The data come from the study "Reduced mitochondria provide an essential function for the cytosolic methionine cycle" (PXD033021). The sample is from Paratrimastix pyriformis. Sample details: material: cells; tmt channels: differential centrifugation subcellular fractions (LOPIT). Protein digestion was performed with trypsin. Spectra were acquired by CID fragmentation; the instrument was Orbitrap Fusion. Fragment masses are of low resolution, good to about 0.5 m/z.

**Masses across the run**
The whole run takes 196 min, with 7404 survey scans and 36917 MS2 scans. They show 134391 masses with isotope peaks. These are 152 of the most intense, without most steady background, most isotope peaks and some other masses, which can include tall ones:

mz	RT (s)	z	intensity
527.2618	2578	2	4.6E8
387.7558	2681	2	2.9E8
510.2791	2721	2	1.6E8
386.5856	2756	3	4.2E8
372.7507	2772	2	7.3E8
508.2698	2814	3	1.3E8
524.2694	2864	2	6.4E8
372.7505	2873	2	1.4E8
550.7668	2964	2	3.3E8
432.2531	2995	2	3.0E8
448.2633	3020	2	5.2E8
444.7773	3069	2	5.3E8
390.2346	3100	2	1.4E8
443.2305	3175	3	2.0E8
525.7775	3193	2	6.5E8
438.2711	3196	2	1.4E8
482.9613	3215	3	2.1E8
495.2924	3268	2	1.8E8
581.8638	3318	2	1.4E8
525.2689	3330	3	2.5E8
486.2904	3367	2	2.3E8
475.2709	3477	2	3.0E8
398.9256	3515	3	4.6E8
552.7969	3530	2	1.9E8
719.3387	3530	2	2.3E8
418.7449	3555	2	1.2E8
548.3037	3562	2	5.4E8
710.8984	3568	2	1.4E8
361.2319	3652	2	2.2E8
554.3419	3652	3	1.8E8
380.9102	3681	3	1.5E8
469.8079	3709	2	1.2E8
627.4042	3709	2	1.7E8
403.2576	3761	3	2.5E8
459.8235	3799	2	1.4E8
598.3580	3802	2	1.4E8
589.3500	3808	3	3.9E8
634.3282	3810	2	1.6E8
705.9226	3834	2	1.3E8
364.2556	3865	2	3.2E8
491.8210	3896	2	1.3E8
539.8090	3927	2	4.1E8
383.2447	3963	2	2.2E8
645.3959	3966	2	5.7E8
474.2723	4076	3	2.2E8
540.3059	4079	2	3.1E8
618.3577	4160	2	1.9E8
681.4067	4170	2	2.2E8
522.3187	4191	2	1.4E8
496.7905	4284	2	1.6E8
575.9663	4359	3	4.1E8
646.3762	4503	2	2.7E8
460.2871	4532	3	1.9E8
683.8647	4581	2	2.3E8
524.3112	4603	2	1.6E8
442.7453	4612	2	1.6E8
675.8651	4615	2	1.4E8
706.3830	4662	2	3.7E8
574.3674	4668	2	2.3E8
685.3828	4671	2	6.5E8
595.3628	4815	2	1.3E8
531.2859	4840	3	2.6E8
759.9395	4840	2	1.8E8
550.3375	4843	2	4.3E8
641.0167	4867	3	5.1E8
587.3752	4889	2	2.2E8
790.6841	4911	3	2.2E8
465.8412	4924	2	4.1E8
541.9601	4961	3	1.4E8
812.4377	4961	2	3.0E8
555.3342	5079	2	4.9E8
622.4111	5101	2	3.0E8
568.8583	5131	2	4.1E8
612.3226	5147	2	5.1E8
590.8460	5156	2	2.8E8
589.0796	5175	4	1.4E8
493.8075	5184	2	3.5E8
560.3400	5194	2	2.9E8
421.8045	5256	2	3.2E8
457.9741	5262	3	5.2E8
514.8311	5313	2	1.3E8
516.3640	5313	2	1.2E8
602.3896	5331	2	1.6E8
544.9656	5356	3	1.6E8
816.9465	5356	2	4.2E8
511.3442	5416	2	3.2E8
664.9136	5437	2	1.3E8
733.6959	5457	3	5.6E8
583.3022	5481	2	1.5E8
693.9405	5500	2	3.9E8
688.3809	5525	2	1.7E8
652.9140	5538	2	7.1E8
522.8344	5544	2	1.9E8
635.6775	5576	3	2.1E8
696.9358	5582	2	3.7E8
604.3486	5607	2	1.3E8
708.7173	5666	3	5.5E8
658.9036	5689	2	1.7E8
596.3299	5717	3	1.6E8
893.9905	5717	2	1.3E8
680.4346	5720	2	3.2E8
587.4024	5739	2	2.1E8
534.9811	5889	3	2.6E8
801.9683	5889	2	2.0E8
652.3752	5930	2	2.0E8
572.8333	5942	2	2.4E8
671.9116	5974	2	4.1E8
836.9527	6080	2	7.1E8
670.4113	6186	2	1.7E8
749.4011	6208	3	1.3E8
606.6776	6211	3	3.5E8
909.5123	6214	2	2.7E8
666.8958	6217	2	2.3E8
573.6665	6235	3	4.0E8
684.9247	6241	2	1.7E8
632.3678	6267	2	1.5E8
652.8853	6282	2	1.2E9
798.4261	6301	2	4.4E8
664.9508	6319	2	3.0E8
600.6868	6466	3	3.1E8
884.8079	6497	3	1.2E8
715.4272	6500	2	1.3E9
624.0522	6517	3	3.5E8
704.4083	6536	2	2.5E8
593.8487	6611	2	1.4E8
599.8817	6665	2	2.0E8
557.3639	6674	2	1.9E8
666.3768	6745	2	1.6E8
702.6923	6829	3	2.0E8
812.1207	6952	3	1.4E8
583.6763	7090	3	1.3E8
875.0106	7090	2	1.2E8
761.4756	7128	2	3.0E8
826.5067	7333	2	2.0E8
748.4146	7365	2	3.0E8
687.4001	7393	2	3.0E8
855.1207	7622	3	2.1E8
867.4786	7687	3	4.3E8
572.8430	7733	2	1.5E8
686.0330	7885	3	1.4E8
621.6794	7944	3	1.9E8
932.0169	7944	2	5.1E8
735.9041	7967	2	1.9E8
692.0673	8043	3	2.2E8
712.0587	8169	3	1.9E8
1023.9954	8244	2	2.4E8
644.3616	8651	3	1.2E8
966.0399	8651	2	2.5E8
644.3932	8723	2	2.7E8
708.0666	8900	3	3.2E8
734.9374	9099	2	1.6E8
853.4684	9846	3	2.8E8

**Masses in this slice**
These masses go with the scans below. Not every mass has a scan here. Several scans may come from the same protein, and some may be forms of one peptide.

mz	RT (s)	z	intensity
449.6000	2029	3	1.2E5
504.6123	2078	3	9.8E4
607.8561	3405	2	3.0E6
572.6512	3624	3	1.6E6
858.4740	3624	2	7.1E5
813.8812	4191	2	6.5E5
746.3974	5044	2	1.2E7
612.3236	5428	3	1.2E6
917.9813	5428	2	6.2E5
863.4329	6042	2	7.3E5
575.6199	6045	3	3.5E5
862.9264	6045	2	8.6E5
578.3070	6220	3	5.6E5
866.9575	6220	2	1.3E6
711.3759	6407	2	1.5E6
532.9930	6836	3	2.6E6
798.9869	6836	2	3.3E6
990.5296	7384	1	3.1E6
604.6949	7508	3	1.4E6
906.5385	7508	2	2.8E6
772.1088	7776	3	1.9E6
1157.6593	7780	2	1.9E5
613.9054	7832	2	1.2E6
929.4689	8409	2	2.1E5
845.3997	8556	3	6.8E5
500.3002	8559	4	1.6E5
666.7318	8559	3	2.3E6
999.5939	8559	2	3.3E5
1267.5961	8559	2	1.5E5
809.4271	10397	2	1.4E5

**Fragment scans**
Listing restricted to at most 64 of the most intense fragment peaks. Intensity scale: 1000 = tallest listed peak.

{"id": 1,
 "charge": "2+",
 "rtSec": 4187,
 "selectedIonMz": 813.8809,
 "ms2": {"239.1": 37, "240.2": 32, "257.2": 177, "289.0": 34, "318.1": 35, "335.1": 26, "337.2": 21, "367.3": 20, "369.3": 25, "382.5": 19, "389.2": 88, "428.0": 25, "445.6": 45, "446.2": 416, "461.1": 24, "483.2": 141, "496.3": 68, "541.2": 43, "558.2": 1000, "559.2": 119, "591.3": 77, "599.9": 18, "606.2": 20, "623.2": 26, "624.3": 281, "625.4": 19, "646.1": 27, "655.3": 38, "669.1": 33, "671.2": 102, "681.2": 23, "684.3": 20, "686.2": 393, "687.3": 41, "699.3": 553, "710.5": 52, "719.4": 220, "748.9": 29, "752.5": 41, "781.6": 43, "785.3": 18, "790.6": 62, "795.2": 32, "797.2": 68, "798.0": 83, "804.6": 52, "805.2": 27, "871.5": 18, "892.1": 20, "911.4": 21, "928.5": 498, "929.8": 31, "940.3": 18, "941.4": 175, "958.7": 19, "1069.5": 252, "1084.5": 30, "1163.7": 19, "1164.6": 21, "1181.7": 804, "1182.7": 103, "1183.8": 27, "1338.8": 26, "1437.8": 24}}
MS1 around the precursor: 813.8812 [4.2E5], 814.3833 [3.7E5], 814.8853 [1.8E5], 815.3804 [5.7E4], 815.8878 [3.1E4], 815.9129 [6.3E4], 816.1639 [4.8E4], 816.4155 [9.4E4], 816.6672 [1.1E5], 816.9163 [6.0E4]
Putative peptide: [+42.0106]-M[+15.9949]QQPGVIEQPGDNR 0.99
Source protein: Uncharacterized protein (PAPYR_6925, A0ABQ8UGQ5)
Marked peaks: 289.0: y2, 461.1: y4, 558.2: y5, 686.2: y6, 928.5: y8, 1084.5: y10, 1181.7: y11, 591.3: y11^2, 655.3: y12^2, 1437.8: y13, 719.4: y13^2, 318.1: b2, 446.2: b3, 699.3: b6, 941.4: b8, 1069.5: b9, 1338.8: b12, 541.2: y5-NH3, 911.4: y8-NH3, 1164.6: y11-NH3, 428.0: b3-H2O, 681.2: b6-H2O, 671.2: a6, 559.2: y5+i, 687.3: y6+i, 1182.7: y11+i

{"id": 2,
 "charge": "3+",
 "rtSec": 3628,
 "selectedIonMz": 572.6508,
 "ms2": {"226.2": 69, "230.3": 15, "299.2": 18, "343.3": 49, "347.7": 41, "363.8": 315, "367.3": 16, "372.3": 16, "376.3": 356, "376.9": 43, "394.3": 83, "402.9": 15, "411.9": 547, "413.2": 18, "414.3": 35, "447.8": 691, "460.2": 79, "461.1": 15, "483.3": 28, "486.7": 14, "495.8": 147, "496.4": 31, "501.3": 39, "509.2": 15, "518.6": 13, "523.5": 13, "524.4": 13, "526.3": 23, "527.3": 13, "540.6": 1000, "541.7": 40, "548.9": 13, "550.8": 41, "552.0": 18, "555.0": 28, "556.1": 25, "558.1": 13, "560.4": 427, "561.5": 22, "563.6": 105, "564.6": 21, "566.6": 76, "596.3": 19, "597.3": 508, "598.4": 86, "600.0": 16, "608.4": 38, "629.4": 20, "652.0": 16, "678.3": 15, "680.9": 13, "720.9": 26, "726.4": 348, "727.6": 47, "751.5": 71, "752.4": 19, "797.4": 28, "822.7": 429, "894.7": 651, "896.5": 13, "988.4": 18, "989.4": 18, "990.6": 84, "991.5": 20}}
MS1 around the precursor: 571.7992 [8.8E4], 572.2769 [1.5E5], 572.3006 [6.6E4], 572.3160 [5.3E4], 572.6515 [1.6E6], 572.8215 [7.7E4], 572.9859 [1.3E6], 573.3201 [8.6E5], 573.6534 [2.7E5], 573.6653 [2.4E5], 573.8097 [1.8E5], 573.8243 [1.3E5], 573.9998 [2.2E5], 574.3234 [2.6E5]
Putative peptide: [+229.1629]-AAPGAPGAPAPGASAPAR 0.99
Source protein: Uncharacterized protein (PAPYR_3244, A0ABQ8UN42)
Marked peaks: 343.3: y3, 414.3: y4, 501.3: y5, 726.4: y8, 363.8: y8^2, 797.4: y9, 447.8: y10^2, 560.4: y13^2, 526.3: b4, 597.3: b5, 751.5: b7, 376.3: b7^2, 411.9: b8^2, 990.6: b10, 495.8: b10^2, 608.4: b13^2, 598.4: b5+i, 727.6: y8+i, 752.4: b7+i, 991.5: b10+i

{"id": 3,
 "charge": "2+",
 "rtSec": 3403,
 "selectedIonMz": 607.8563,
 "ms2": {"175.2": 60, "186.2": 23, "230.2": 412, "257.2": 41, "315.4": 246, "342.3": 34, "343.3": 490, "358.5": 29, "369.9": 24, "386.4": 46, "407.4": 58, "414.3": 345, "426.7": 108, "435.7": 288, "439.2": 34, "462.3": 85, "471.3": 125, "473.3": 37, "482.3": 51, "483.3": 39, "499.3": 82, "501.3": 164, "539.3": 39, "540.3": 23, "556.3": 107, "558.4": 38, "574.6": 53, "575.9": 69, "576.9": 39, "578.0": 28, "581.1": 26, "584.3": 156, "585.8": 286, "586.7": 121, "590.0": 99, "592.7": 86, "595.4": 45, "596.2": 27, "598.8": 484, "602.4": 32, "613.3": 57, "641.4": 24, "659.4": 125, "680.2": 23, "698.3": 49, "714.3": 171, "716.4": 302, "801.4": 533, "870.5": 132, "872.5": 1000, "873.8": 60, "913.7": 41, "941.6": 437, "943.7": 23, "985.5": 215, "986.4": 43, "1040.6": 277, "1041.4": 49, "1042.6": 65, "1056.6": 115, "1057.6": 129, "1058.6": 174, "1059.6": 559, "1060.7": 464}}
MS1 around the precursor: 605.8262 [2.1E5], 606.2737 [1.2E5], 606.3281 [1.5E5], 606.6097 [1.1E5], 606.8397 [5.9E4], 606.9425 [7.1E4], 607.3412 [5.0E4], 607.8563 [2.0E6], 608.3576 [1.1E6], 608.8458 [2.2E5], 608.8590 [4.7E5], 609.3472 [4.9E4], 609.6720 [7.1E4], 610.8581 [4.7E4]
Putative peptide: [+229.1629]-LASTGGPGAVR 0.99
Source protein: Stalled ribosome sensor GCN1-like HEAT repeats region domain-containing protein (PAPYR_2126, A0ABQ8UUW6)
Marked peaks: 175.2: y1, 499.3: y5, 556.3: y6, 613.3: y7, 714.3: y8, 801.4: y9, 872.5: y10, 343.3: b1, 414.3: b2, 501.3: b3, 602.4: b4, 659.4: b5, 716.4: b6, 870.5: b8, 941.6: b9, 1040.6: b10, 257.2: y2-NH3, 482.3: y5-NH3, 539.3: y6-NH3, 595.4: y7-H2O, 584.3: b4-H2O, 641.4: b5-H2O, 315.4: a1, 386.4: a2, 473.3: a3, 598.8: p-H2O^2

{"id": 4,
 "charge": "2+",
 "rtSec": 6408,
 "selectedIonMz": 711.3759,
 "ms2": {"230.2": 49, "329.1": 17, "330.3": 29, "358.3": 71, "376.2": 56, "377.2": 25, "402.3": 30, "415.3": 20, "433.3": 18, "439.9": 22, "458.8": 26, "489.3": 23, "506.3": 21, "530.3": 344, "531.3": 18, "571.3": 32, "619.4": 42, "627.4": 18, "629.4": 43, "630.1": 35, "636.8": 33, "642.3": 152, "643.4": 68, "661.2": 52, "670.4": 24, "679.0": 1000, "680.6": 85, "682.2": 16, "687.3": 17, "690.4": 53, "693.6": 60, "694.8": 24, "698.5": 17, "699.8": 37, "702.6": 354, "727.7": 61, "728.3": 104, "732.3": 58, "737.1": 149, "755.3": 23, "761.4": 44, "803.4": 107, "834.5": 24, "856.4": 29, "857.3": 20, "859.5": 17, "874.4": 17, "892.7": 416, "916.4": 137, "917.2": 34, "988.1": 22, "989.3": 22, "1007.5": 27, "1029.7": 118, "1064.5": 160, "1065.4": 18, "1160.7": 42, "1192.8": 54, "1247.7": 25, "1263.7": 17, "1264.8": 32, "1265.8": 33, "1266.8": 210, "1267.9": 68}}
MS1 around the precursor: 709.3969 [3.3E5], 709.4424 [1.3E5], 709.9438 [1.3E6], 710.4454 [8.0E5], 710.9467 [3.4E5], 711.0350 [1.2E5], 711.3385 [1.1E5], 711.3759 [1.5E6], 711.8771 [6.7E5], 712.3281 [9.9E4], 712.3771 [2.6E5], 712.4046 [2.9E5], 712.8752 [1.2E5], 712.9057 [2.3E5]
Putative peptide: [+229.1629]-QGDMAALLMSR 0.99
Source protein: Uncharacterized protein (PAPYR_3244, A0ABQ8UN42)
Marked peaks: 506.3: y4, 619.4: y5, 690.4: y6, 761.4: y7, 892.7: y8, 1007.5: y9, 1064.5: y10, 358.3: b1, 530.3: b3, 661.2: b4, 732.3: b5, 803.4: b6, 916.4: b7, 1029.7: b8, 1160.7: b9, 1247.7: b10, 376.2: y3-NH3, 489.3: y4-NH3, 330.3: a1, 702.6: p-H2O^2, 531.3: b3+i, 917.2: b7+i, 1065.4: y10+i

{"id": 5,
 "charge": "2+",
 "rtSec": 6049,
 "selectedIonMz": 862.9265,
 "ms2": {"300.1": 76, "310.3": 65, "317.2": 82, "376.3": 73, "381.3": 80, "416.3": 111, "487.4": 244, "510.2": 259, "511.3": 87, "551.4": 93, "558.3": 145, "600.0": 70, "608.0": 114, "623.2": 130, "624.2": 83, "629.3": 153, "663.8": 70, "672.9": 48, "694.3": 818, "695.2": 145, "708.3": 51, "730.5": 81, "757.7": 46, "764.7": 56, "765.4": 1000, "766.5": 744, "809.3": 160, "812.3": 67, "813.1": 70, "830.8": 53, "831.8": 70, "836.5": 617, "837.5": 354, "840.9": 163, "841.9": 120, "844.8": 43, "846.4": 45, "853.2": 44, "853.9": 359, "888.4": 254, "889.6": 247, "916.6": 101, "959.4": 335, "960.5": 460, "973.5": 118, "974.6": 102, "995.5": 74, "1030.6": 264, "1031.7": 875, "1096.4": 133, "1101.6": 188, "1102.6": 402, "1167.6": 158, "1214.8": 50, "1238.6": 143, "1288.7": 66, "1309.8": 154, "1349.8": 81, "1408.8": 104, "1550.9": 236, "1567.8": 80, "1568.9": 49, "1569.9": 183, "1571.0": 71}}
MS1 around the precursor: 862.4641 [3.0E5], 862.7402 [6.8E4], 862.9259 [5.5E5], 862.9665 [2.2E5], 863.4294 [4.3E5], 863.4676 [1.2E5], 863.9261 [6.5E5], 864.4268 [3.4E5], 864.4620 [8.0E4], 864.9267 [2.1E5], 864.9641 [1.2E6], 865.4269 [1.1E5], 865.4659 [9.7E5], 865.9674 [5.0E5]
Putative peptide: [+229.1629]-SVAAATGEDAWFDR 0.99
Source protein: Microfibrillar-associated protein 1 (PAPYR_4152, A0ABQ8UKL8)
Marked peaks: 623.2: y4, 694.3: y5, 809.3: y6, 995.5: y8, 1096.4: y9, 1167.6: y10, 1238.6: y11, 1309.8: y12, 1408.8: y13, 317.2: b1, 416.3: b2, 487.4: b3, 558.3: b4, 629.3: b5, 730.5: b6, 916.6: b8, 1031.7: b9, 1102.6: b10, 1288.7: b11, 1550.9: b13, 853.9: p-H2O^2, 695.2: y5+i

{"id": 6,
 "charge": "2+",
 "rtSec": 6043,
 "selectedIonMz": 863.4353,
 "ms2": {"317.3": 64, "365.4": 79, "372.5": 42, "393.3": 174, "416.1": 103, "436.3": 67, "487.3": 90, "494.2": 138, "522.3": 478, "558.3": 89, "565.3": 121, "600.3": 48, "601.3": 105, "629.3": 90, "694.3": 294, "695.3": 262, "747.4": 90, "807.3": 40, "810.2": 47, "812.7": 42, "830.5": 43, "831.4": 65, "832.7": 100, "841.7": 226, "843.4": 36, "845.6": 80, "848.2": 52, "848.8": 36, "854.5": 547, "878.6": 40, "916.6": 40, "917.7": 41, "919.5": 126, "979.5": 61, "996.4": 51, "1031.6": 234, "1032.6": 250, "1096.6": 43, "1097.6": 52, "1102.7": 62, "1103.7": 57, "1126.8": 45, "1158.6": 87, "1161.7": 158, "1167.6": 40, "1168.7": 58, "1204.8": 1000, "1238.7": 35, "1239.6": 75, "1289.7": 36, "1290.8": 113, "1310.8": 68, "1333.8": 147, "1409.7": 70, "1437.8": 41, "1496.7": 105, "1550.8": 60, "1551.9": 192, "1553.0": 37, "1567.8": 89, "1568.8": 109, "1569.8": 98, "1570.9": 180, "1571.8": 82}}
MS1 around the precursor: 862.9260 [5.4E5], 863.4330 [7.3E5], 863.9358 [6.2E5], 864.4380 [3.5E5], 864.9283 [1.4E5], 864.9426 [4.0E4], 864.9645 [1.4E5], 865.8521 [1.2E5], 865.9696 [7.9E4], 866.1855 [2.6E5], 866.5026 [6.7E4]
Putative peptide: [+229.1629]-SVAAATGEDAWFDR isolated at M+1 0.90
Source protein: Microfibrillar-associated protein 1 (PAPYR_4152, A0ABQ8UKL8)
Marked peaks: 694.3: y5, 1096.6: y9, 1167.6: y10, 1238.7: y11, 317.3: b1, 416.1: b2, 487.3: b3, 558.3: b4, 629.3: b5, 916.6: b8, 1031.6: b9, 1102.7: b10, 1550.8: b13, 601.3: a5

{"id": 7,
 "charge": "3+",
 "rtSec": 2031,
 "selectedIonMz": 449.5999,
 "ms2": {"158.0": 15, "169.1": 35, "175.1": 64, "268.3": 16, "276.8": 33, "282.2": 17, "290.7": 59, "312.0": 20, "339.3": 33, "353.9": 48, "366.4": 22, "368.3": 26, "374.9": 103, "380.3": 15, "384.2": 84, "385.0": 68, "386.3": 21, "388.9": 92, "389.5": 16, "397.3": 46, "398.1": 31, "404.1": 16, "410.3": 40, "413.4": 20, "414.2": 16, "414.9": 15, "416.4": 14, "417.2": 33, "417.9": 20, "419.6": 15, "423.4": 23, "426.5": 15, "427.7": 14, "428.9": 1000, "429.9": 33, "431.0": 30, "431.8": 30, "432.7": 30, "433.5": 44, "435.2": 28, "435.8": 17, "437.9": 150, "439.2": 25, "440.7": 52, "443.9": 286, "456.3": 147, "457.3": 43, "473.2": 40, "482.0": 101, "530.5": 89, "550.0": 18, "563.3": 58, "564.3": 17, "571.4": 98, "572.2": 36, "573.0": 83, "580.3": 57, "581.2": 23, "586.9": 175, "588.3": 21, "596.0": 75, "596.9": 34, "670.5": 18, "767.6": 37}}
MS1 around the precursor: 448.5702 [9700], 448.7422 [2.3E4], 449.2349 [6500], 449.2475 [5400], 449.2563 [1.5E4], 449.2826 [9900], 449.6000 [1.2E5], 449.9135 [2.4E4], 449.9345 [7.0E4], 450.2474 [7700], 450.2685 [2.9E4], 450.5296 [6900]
Putative peptide: [+229.1629]-RGHPVDAPIR 0.99
Source protein: Uncharacterized protein (PAPYR_3244, A0ABQ8UN42)
Marked peaks: 175.1: y1, 456.3: y4, 571.4: y5, 767.6: y7, 384.2: y7^2, 386.3: b1, 580.3: b3, 290.7: b3^2, 339.3: b4^2, 388.9: b5^2, 482.0: b7^2, 530.5: b8^2, 586.9: b9^2, 368.3: y3-NH3, 563.3: b3-NH3, 457.3: y4+i, 564.3: b3-NH3+i, 572.2: y5+i, 581.2: b3+i

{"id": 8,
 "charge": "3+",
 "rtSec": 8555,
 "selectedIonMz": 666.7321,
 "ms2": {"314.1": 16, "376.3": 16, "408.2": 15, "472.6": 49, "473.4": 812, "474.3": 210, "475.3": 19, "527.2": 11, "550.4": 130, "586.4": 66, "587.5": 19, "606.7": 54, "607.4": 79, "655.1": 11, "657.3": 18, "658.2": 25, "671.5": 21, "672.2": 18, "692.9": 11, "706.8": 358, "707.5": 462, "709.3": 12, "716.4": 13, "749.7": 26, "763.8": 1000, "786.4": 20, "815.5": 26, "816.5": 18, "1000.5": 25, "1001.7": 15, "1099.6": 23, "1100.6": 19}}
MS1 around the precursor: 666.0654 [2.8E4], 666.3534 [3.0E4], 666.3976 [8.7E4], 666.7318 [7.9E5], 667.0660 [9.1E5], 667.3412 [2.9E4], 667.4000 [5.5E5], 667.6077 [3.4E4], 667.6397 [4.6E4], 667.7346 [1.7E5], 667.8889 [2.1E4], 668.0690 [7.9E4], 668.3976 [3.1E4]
Putative peptide: [+229.1629]-AGWTAVGQVIEAIPK[+229.1629] 0.99
Source protein: Stalled ribosome sensor GCN1-like HEAT repeats region domain-containing protein (PAPYR_2126, A0ABQ8UUW6)
Marked peaks: 473.4: y2, 586.4: y3, 786.4: y5, 716.4: b5, 815.5: b6, 1000.5: b8, 1099.6: b9, 550.4: b9^2, 671.5: b11^2, 706.8: b12^2, 763.8: b13^2, 474.3: y2+i, 587.5: y3+i, 816.5: b6+i, 1100.6: b9+i

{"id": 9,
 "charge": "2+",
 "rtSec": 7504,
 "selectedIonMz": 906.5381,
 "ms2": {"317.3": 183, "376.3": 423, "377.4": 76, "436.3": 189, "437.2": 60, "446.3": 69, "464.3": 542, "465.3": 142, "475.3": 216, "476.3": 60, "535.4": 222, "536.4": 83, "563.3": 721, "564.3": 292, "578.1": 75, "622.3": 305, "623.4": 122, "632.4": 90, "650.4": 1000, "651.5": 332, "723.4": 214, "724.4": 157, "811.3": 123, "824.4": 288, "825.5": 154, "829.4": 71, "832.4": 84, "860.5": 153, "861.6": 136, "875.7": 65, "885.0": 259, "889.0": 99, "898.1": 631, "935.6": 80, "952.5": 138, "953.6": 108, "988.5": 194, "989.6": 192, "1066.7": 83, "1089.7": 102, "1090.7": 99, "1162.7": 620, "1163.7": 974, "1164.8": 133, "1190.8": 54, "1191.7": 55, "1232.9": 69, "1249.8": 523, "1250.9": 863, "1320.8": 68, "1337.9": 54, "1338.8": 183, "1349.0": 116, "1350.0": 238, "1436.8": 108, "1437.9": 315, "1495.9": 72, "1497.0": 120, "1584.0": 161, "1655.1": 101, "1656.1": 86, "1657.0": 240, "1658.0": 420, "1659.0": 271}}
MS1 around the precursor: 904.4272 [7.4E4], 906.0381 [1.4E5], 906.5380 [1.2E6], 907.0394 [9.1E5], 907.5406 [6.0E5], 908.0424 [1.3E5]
Putative peptide: [+229.1629]-SFVSPLQTTFVK[+229.1629] 0.99
Source protein: Stalled ribosome sensor GCN1-like HEAT repeats region domain-containing protein (PAPYR_2126, A0ABQ8UUW6)
Marked peaks: 376.3: y1, 475.3: y2, 622.3: y3, 723.4: y4, 824.4: y5, 952.5: y6, 1162.7: y8, 1249.8: y9, 1349.0: y10, 1495.9: y11, 317.3: b1, 464.3: b2, 563.3: b3, 650.4: b4, 860.5: b6, 988.5: b7, 1089.7: b8, 1190.8: b9, 1337.9: b10, 1436.8: b11, 935.6: y6-NH3, 1232.9: y9-NH3, 446.3: b2-H2O, 632.4: b4-H2O, 1320.8: b10-NH3, 436.3: a2, 535.4: a3, 377.4: y1+i, 465.3: b2+i, 476.3: y2+i, 564.3: b3+i, 623.4: y3+i, 651.5: b4+i, 825.5: y5+i

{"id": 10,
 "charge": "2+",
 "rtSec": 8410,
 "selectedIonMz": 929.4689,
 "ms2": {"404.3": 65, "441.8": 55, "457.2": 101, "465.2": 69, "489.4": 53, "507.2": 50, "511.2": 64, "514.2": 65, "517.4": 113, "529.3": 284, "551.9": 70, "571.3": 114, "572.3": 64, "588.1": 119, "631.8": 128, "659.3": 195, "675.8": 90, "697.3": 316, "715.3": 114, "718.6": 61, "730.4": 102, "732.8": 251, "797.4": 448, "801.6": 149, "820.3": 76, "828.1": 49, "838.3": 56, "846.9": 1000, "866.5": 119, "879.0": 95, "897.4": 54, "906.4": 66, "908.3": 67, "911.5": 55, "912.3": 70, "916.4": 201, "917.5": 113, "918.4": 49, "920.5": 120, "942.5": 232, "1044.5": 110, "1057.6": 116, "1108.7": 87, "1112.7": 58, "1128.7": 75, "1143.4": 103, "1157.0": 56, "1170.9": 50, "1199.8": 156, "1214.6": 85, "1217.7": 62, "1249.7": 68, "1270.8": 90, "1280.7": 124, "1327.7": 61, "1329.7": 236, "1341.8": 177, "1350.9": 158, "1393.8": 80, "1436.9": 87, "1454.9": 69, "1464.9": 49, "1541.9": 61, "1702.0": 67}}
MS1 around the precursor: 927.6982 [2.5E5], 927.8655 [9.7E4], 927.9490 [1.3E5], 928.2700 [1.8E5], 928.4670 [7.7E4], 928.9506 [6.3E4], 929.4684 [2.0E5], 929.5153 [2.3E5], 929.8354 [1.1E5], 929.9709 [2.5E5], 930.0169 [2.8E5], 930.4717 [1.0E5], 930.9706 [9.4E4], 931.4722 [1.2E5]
Putative peptide: no confident match

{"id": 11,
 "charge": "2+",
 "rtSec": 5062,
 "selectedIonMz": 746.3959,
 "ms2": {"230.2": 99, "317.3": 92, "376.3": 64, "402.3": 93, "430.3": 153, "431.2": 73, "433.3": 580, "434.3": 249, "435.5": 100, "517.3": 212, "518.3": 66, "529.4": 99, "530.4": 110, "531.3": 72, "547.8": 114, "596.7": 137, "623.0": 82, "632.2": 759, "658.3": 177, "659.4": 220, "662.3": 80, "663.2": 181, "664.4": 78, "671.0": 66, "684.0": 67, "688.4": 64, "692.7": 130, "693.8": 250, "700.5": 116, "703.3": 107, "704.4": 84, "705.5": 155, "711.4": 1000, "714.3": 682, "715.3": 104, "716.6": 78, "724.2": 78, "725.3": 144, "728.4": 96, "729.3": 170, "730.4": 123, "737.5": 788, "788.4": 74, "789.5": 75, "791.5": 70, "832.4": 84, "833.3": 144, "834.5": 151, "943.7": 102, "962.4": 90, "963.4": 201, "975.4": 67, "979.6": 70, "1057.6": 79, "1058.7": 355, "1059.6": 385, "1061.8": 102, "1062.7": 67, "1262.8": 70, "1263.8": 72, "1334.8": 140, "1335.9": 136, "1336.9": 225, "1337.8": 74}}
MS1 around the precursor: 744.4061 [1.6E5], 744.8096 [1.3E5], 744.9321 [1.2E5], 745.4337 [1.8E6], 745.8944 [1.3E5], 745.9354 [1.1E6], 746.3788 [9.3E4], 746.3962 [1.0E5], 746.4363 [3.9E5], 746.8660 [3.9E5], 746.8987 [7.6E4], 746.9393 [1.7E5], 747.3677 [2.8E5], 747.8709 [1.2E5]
Putative peptide: no peptide assigned

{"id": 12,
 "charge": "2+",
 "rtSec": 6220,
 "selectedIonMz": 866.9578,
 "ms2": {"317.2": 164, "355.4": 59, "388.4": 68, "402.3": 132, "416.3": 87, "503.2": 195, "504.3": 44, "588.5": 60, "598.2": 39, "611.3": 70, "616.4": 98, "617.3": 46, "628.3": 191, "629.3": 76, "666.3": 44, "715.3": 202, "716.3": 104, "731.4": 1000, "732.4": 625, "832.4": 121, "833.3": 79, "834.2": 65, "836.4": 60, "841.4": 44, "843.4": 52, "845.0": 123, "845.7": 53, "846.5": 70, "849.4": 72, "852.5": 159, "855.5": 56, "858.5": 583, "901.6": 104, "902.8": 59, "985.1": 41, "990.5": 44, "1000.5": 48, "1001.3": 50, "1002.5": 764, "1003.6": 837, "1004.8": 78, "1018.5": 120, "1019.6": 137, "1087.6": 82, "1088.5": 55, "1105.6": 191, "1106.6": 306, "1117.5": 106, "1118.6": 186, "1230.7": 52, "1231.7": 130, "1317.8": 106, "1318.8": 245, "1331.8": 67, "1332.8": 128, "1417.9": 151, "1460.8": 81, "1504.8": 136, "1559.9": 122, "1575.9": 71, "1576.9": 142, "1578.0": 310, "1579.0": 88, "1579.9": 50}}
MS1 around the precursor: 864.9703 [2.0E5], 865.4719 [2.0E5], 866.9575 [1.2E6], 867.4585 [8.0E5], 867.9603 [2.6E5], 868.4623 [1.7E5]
Putative peptide: [+229.1629]-SVSLDTWSPEQVR 0.99
Source protein: ARF GTPase activator (PAPYR_3241, A0ABQ8UN43)
Marked peaks: 402.3: y3, 628.3: y5, 715.3: y6, 901.6: y7, 1002.5: y8, 1117.5: y9, 1230.7: y10, 1317.8: y11, 317.2: b1, 416.3: b2, 503.2: b3, 616.4: b4, 731.4: b5, 832.4: b6, 1018.5: b7, 1105.6: b8, 1331.8: b10, 611.3: y5-NH3, 598.2: b4-H2O, 1000.5: b7-H2O, 1087.6: b8-H2O, 388.4: a2, 990.5: a7, 504.3: b3+i, 617.3: b4+i, 629.3: y5+i, 716.3: y6+i, 833.3: b6+i, 902.8: y7+i

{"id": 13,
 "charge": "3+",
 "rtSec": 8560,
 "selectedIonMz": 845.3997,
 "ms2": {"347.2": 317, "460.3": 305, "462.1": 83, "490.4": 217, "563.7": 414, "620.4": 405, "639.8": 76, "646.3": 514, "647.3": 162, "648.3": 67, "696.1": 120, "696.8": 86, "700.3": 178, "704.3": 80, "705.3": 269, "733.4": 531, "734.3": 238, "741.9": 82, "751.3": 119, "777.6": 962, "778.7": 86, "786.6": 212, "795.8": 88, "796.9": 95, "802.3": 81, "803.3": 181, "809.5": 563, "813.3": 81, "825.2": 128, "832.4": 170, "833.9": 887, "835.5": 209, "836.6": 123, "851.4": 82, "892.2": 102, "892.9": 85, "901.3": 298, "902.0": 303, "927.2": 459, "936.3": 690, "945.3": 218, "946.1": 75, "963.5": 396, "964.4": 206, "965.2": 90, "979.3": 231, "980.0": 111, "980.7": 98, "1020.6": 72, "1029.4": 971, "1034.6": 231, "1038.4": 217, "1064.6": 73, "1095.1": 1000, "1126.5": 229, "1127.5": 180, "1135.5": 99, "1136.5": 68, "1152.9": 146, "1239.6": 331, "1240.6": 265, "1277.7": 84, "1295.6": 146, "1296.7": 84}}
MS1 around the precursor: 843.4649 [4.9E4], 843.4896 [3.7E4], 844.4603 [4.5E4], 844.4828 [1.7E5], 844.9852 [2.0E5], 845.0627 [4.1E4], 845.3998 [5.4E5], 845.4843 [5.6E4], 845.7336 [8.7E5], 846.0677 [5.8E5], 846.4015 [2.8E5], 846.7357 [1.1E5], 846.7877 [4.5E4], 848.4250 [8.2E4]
Putative peptide: [+229.1629]-DTNGSQFFIC[+57.0215]TAETSWLDGR 0.99
Source protein: Peptidyl-prolyl cis-trans isomerase (PAPYR_2271, A0ABQ8US09)
Marked peaks: 347.2: y3, 460.3: y4, 646.3: y5, 733.4: y6, 963.5: y8, 1034.6: y9, 1135.5: y10, 1295.6: y11, 705.3: y12^2, 704.3: b5, 832.4: b6, 1126.5: b8, 1239.6: b9, 700.3: b10^2, 786.6: b12^2, 901.3: b14^2, 945.3: b15^2, 741.9: b11-H2O^2, 777.6: b12-H2O^2, 647.3: y5+i, 734.3: y6+i, 964.4: y8+i, 1127.5: b8+i, 1136.5: y10+i, 1240.6: b9+i, 1296.7: y11+i

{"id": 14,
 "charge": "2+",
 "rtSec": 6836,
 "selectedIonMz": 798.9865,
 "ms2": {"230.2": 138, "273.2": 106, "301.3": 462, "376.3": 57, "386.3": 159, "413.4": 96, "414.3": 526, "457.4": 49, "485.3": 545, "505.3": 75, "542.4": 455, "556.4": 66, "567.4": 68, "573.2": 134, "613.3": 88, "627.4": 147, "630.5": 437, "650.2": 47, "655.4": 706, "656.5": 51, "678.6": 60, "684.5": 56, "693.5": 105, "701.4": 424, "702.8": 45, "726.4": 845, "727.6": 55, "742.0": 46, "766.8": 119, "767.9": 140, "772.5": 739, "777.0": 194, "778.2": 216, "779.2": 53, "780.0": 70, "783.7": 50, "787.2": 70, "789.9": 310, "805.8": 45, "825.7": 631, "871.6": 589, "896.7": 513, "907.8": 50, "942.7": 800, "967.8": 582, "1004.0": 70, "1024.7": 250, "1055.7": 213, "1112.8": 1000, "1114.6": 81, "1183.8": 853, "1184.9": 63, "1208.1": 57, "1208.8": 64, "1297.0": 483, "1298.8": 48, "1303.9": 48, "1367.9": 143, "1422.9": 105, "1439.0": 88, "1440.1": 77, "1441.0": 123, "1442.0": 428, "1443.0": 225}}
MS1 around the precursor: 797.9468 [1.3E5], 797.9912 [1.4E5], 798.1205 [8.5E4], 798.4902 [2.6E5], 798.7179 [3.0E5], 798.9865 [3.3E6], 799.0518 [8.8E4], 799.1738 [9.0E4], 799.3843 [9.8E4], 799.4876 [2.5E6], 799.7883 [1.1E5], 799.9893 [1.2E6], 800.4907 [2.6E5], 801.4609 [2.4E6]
Putative peptide: [+229.1629]-ALAGLAVAAGPSLTR 0.99
Source protein: Stalled ribosome sensor GCN1-like HEAT repeats region domain-containing protein (PAPYR_2126, A0ABQ8UUW6)
Marked peaks: 573.2: y5, 630.5: y6, 701.4: y7, 772.5: y8, 871.6: y9, 942.7: y10, 1055.7: y11, 1112.8: y12, 1183.8: y13, 1297.0: y14, 301.3: b1, 414.3: b2, 485.3: b3, 542.4: b4, 655.4: b5, 726.4: b6, 825.7: b7, 896.7: b8, 967.8: b9, 1024.7: b10, 1208.8: b12, 1422.9: b14, 556.4: y5-NH3, 613.3: y6-NH3, 684.5: y7-NH3, 1303.9: b13-H2O, 273.2: a1, 386.3: a2, 457.4: a3, 627.4: a5, 789.9: p-H2O^2, 656.5: b5+i, 727.6: b6+i, 1184.9: y13+i

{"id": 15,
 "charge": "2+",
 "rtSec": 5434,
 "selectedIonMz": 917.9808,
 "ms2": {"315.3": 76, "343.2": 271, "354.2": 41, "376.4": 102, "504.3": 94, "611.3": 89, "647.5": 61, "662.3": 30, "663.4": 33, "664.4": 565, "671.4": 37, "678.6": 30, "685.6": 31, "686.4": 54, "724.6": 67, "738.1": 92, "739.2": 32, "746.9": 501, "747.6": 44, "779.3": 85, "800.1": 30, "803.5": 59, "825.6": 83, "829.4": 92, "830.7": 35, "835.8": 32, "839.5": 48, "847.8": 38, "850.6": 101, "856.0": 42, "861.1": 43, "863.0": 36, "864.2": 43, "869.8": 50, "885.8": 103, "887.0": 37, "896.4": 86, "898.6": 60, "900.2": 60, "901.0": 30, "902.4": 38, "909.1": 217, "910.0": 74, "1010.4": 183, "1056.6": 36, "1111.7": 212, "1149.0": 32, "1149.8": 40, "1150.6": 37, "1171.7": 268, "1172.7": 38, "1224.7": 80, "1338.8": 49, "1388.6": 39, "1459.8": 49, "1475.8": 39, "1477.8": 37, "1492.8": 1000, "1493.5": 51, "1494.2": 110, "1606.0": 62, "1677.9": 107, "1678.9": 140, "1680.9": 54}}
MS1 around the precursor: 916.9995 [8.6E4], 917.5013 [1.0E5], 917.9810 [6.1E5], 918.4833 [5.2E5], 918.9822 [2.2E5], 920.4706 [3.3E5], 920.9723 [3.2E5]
Putative peptide: [+229.1629]-LPGNLTC[+57.0215]ADC[+57.0215]GAK[+229.1629] 0.99
Source protein: ARF GTPase activator (PAPYR_3241, A0ABQ8UN43)
Marked peaks: 376.4: y1, 504.3: y3, 664.4: y4, 779.3: y5, 850.6: y6, 1010.4: y7, 1111.7: y8, 1224.7: y9, 1338.8: y10, 1492.8: y12, 746.9: y12^2, 343.2: b1, 611.3: b4, 724.6: b5, 825.6: b6, 1056.6: b8, 1171.7: b9, 1388.6: b11, 1459.8: b12, 647.5: y4-NH3, 1475.8: y12-NH3, 738.1: y12-H2O^2, 315.3: a1, 909.1: p-H2O^2, 1172.7: b9+i

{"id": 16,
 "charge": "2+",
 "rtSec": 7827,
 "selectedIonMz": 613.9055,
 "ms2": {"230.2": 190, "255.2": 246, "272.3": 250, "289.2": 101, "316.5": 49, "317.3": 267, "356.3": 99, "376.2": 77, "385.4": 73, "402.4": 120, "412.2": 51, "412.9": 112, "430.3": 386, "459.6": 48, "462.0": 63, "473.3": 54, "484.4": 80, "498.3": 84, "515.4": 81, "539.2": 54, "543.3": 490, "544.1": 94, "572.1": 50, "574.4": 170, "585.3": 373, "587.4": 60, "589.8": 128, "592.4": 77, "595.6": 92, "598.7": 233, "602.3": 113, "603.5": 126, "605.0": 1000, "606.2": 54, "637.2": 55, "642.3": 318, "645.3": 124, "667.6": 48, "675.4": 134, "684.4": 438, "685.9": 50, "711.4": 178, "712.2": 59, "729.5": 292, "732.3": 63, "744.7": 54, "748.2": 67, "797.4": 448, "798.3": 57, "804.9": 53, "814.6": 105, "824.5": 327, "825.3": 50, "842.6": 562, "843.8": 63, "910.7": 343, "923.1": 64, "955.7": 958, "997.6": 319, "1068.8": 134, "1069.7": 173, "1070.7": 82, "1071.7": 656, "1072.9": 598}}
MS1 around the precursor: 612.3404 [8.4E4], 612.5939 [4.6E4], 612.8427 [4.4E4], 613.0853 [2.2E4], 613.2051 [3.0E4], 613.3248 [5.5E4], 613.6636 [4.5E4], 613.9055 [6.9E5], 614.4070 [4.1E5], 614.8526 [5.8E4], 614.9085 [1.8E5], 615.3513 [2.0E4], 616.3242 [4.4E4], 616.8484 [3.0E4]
Putative peptide: [+229.1629]-SLLVSLIPR 0.99
Source protein: Stalled ribosome sensor GCN1-like HEAT repeats region domain-containing protein (PAPYR_2126, A0ABQ8UUW6)
Marked peaks: 272.3: y2, 385.4: y3, 498.3: y4, 585.3: y5, 684.4: y6, 797.4: y7, 910.7: y8, 317.3: b1, 430.3: b2, 543.3: b3, 642.3: b4, 729.5: b5, 842.6: b6, 955.7: b7, 255.2: y2-NH3, 412.2: b2-H2O, 711.4: b5-H2O, 824.5: b6-H2O, 289.2: a1, 402.4: a2, 515.4: a3, 814.6: a6, 605.0: p-H2O^2, 712.2: b5-H2O+i, 798.3: y7+i, 825.3: b6-H2O+i

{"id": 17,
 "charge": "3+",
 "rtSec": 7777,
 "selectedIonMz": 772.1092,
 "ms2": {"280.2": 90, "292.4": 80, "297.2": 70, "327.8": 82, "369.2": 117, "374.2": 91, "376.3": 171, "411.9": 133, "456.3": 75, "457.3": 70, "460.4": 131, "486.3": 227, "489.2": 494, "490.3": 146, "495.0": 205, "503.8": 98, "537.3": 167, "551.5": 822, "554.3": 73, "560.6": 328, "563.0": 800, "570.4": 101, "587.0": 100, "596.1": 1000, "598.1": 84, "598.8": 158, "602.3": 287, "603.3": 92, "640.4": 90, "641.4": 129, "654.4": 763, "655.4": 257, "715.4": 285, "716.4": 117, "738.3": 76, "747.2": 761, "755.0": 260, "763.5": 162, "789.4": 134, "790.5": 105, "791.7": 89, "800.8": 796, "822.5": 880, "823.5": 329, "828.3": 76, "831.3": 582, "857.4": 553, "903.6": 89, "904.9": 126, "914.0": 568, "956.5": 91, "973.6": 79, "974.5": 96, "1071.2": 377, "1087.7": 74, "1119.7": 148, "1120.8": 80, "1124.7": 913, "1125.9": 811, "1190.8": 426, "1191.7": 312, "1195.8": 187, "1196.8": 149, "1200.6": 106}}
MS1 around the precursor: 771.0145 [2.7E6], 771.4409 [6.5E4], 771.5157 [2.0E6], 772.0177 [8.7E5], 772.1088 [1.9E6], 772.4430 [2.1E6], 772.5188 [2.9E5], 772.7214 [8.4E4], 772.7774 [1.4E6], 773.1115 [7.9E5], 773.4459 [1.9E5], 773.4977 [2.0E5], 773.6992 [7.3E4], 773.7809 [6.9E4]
Putative peptide: [+229.1629]-GAQPAPAPSLAPAQILLDQAR 0.99
Source protein: Uncharacterized protein (PAPYR_3244, A0ABQ8UN42)
Marked peaks: 374.2: y3, 489.2: y4, 602.3: y5, 715.4: y6, 828.3: y7, 956.5: y8, 1124.7: y10, 563.0: y10^2, 1195.8: y11, 598.8: y11^2, 747.2: y14^2, 831.3: y16^2, 486.3: b3, 292.4: b4^2, 654.4: b5, 822.5: b7, 411.9: b7^2, 1119.7: b10, 560.6: b10^2, 1190.8: b11, 596.1: b11^2, 800.8: b15^2, 857.4: b16^2, 914.0: b17^2, 551.5: b10-H2O^2, 587.0: b11-H2O^2, 490.3: y4+i, 603.3: y5+i, 655.4: b5+i, 716.4: y6+i, 823.5: b7+i, 1120.8: b10+i, 1125.9: y10+i, 1191.7: b11+i, 1196.8: y11+i

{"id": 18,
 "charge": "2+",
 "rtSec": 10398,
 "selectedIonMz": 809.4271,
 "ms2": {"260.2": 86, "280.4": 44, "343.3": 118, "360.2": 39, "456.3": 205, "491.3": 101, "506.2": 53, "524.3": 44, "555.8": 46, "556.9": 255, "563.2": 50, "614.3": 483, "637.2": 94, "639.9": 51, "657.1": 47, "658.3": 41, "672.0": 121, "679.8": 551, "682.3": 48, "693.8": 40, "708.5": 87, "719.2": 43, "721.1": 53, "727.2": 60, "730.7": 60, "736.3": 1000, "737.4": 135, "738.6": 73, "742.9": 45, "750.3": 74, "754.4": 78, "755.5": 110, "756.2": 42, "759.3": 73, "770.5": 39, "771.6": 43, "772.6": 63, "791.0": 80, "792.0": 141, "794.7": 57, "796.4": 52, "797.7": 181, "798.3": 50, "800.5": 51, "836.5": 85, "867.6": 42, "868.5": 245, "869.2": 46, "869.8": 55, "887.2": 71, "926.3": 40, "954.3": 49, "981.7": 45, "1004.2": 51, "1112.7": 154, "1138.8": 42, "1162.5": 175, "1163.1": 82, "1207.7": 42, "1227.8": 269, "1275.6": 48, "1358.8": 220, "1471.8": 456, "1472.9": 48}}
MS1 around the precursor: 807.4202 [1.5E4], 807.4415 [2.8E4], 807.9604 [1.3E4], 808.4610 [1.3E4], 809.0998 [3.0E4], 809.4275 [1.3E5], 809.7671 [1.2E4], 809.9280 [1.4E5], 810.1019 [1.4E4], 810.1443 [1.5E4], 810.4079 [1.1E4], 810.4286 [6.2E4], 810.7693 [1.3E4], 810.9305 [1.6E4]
Putative peptide: [+229.1629]-ILPEGELMDMLQ 0.99
Source protein: Stalled ribosome sensor GCN1-like HEAT repeats region domain-containing protein (PAPYR_2126, A0ABQ8UUW6)
Marked peaks: 260.2: y2, 506.2: y4, 637.2: y5, 750.3: y6, 1162.5: y10, 1275.6: y11, 343.3: b1, 456.3: b2, 682.3: b4, 868.5: b6, 981.7: b7, 1112.7: b8, 1227.8: b9, 1358.8: b10, 1471.8: b11, 800.5: p-H2O^2, 1472.9: b11+i

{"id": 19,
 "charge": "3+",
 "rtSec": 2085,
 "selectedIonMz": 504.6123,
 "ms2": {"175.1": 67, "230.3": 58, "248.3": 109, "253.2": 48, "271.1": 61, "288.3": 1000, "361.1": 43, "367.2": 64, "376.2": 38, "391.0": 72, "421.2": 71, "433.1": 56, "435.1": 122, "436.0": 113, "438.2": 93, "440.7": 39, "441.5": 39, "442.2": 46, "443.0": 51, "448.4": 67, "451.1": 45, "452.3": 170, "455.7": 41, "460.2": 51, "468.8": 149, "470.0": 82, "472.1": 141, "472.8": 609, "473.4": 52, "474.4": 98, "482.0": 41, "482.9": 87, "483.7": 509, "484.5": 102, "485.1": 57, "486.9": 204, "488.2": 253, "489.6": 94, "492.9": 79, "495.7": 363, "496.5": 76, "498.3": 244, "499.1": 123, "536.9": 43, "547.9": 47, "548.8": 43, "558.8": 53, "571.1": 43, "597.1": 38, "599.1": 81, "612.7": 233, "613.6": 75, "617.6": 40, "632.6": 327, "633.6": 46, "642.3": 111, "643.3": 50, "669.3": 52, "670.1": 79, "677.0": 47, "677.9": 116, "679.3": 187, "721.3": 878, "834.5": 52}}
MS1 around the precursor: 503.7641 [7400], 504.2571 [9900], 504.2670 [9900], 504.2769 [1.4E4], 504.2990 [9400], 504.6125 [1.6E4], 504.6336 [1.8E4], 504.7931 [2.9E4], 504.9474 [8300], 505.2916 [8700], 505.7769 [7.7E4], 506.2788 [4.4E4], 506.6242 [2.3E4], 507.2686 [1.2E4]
Putative peptide: no reliable match

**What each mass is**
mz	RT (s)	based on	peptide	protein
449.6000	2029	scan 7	[+229.1629]-RGHPVDAPIR	Uncharacterized protein (A0ABQ8UN42)
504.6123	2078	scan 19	no label	-
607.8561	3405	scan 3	[+229.1629]-LASTGGPGAVR	Stalled ribosome sensor GCN1-like HEAT repeats region domain-containing protein (A0ABQ8UUW6)
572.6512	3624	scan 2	[+229.1629]-AAPGAPGAPAPGASAPAR	Uncharacterized protein (A0ABQ8UN42)
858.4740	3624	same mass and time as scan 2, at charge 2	[+229.1629]-AAPGAPGAPAPGASAPAR	Uncharacterized protein (A0ABQ8UN42)
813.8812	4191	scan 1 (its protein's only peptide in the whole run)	[+42.0106]-M[+15.9949]QQPGVIEQPGDNR	Uncharacterized protein (A0ABQ8UGQ5) (rests on one peptide)
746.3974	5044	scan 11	no label	-
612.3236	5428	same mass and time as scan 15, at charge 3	[+229.1629]-LPGNLTC[+57.0215]ADC[+57.0215]GAK[+229.1629]	ARF GTPase activator (A0ABQ8UN43)
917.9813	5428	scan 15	[+229.1629]-LPGNLTC[+57.0215]ADC[+57.0215]GAK[+229.1629]	ARF GTPase activator (A0ABQ8UN43)
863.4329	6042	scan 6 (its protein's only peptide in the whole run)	[+229.1629]-SVAAATGEDAWFDR isolated at M+1	Microfibrillar-associated protein 1 (A0ABQ8UKL8) (rests on one peptide)
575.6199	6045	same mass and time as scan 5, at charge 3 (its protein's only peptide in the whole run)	[+229.1629]-SVAAATGEDAWFDR	Microfibrillar-associated protein 1 (A0ABQ8UKL8) (rests on one peptide)
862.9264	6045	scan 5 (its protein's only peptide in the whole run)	[+229.1629]-SVAAATGEDAWFDR	Microfibrillar-associated protein 1 (A0ABQ8UKL8) (rests on one peptide)
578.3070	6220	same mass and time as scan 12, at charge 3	[+229.1629]-SVSLDTWSPEQVR	ARF GTPase activator (A0ABQ8UN43)
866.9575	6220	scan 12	[+229.1629]-SVSLDTWSPEQVR	ARF GTPase activator (A0ABQ8UN43)
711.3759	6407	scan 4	[+229.1629]-QGDMAALLMSR	Uncharacterized protein (A0ABQ8UN42)
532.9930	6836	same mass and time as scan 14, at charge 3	[+229.1629]-ALAGLAVAAGPSLTR	Stalled ribosome sensor GCN1-like HEAT repeats region domain-containing protein (A0ABQ8UUW6)
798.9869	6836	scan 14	[+229.1629]-ALAGLAVAAGPSLTR	Stalled ribosome sensor GCN1-like HEAT repeats region domain-containing protein (A0ABQ8UUW6)
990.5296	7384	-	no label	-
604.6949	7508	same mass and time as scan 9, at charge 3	[+229.1629]-SFVSPLQTTFVK[+229.1629]	Stalled ribosome sensor GCN1-like HEAT repeats region domain-containing protein (A0ABQ8UUW6)
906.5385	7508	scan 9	[+229.1629]-SFVSPLQTTFVK[+229.1629]	Stalled ribosome sensor GCN1-like HEAT repeats region domain-containing protein (A0ABQ8UUW6)
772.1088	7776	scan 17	[+229.1629]-GAQPAPAPSLAPAQILLDQAR	Uncharacterized protein (A0ABQ8UN42)
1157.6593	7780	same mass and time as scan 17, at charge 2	[+229.1629]-GAQPAPAPSLAPAQILLDQAR	Uncharacterized protein (A0ABQ8UN42)
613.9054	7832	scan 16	[+229.1629]-SLLVSLIPR	Stalled ribosome sensor GCN1-like HEAT repeats region domain-containing protein (A0ABQ8UUW6)
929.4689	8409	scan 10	no label	-
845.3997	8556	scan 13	[+229.1629]-DTNGSQFFIC[+57.0215]TAETSWLDGR	Peptidyl-prolyl cis-trans isomerase (A0ABQ8US09)
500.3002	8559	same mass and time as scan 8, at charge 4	[+229.1629]-AGWTAVGQVIEAIPK[+229.1629]	Stalled ribosome sensor GCN1-like HEAT repeats region domain-containing protein (A0ABQ8UUW6)
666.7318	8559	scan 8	[+229.1629]-AGWTAVGQVIEAIPK[+229.1629]	Stalled ribosome sensor GCN1-like HEAT repeats region domain-containing protein (A0ABQ8UUW6)
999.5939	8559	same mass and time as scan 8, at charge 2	[+229.1629]-AGWTAVGQVIEAIPK[+229.1629]	Stalled ribosome sensor GCN1-like HEAT repeats region domain-containing protein (A0ABQ8UUW6)
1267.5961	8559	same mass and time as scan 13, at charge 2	[+229.1629]-DTNGSQFFIC[+57.0215]TAETSWLDGR	Peptidyl-prolyl cis-trans isomerase (A0ABQ8US09)
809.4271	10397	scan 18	[+229.1629]-ILPEGELMDMLQ	Stalled ribosome sensor GCN1-like HEAT repeats region domain-containing protein (A0ABQ8UUW6)

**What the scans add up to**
- Scans 2, 4, 7 and 17: 4 peptides of Uncharacterized protein (PAPYR_3244, A0ABQ8UN42). These scans cover residues 248-257, 530-550, 672-682 and 968-985 of its 1155 residues.
- Scans 3, 8, 9, 14, 16 and 18: 6 peptides of Stalled ribosome sensor GCN1-like HEAT repeats region domain-containing protein (PAPYR_2126, A0ABQ8UUW6). These scans cover residues 401-415, 511-525, 656-667, 698-706, 781-792 and 818-828 of its 1049 residues.
- Scans 12 and 15: 2 peptides of ARF GTPase activator (PAPYR_3241, A0ABQ8UN43). These scans cover residues 20-32 and 65-77 of its 251 residues.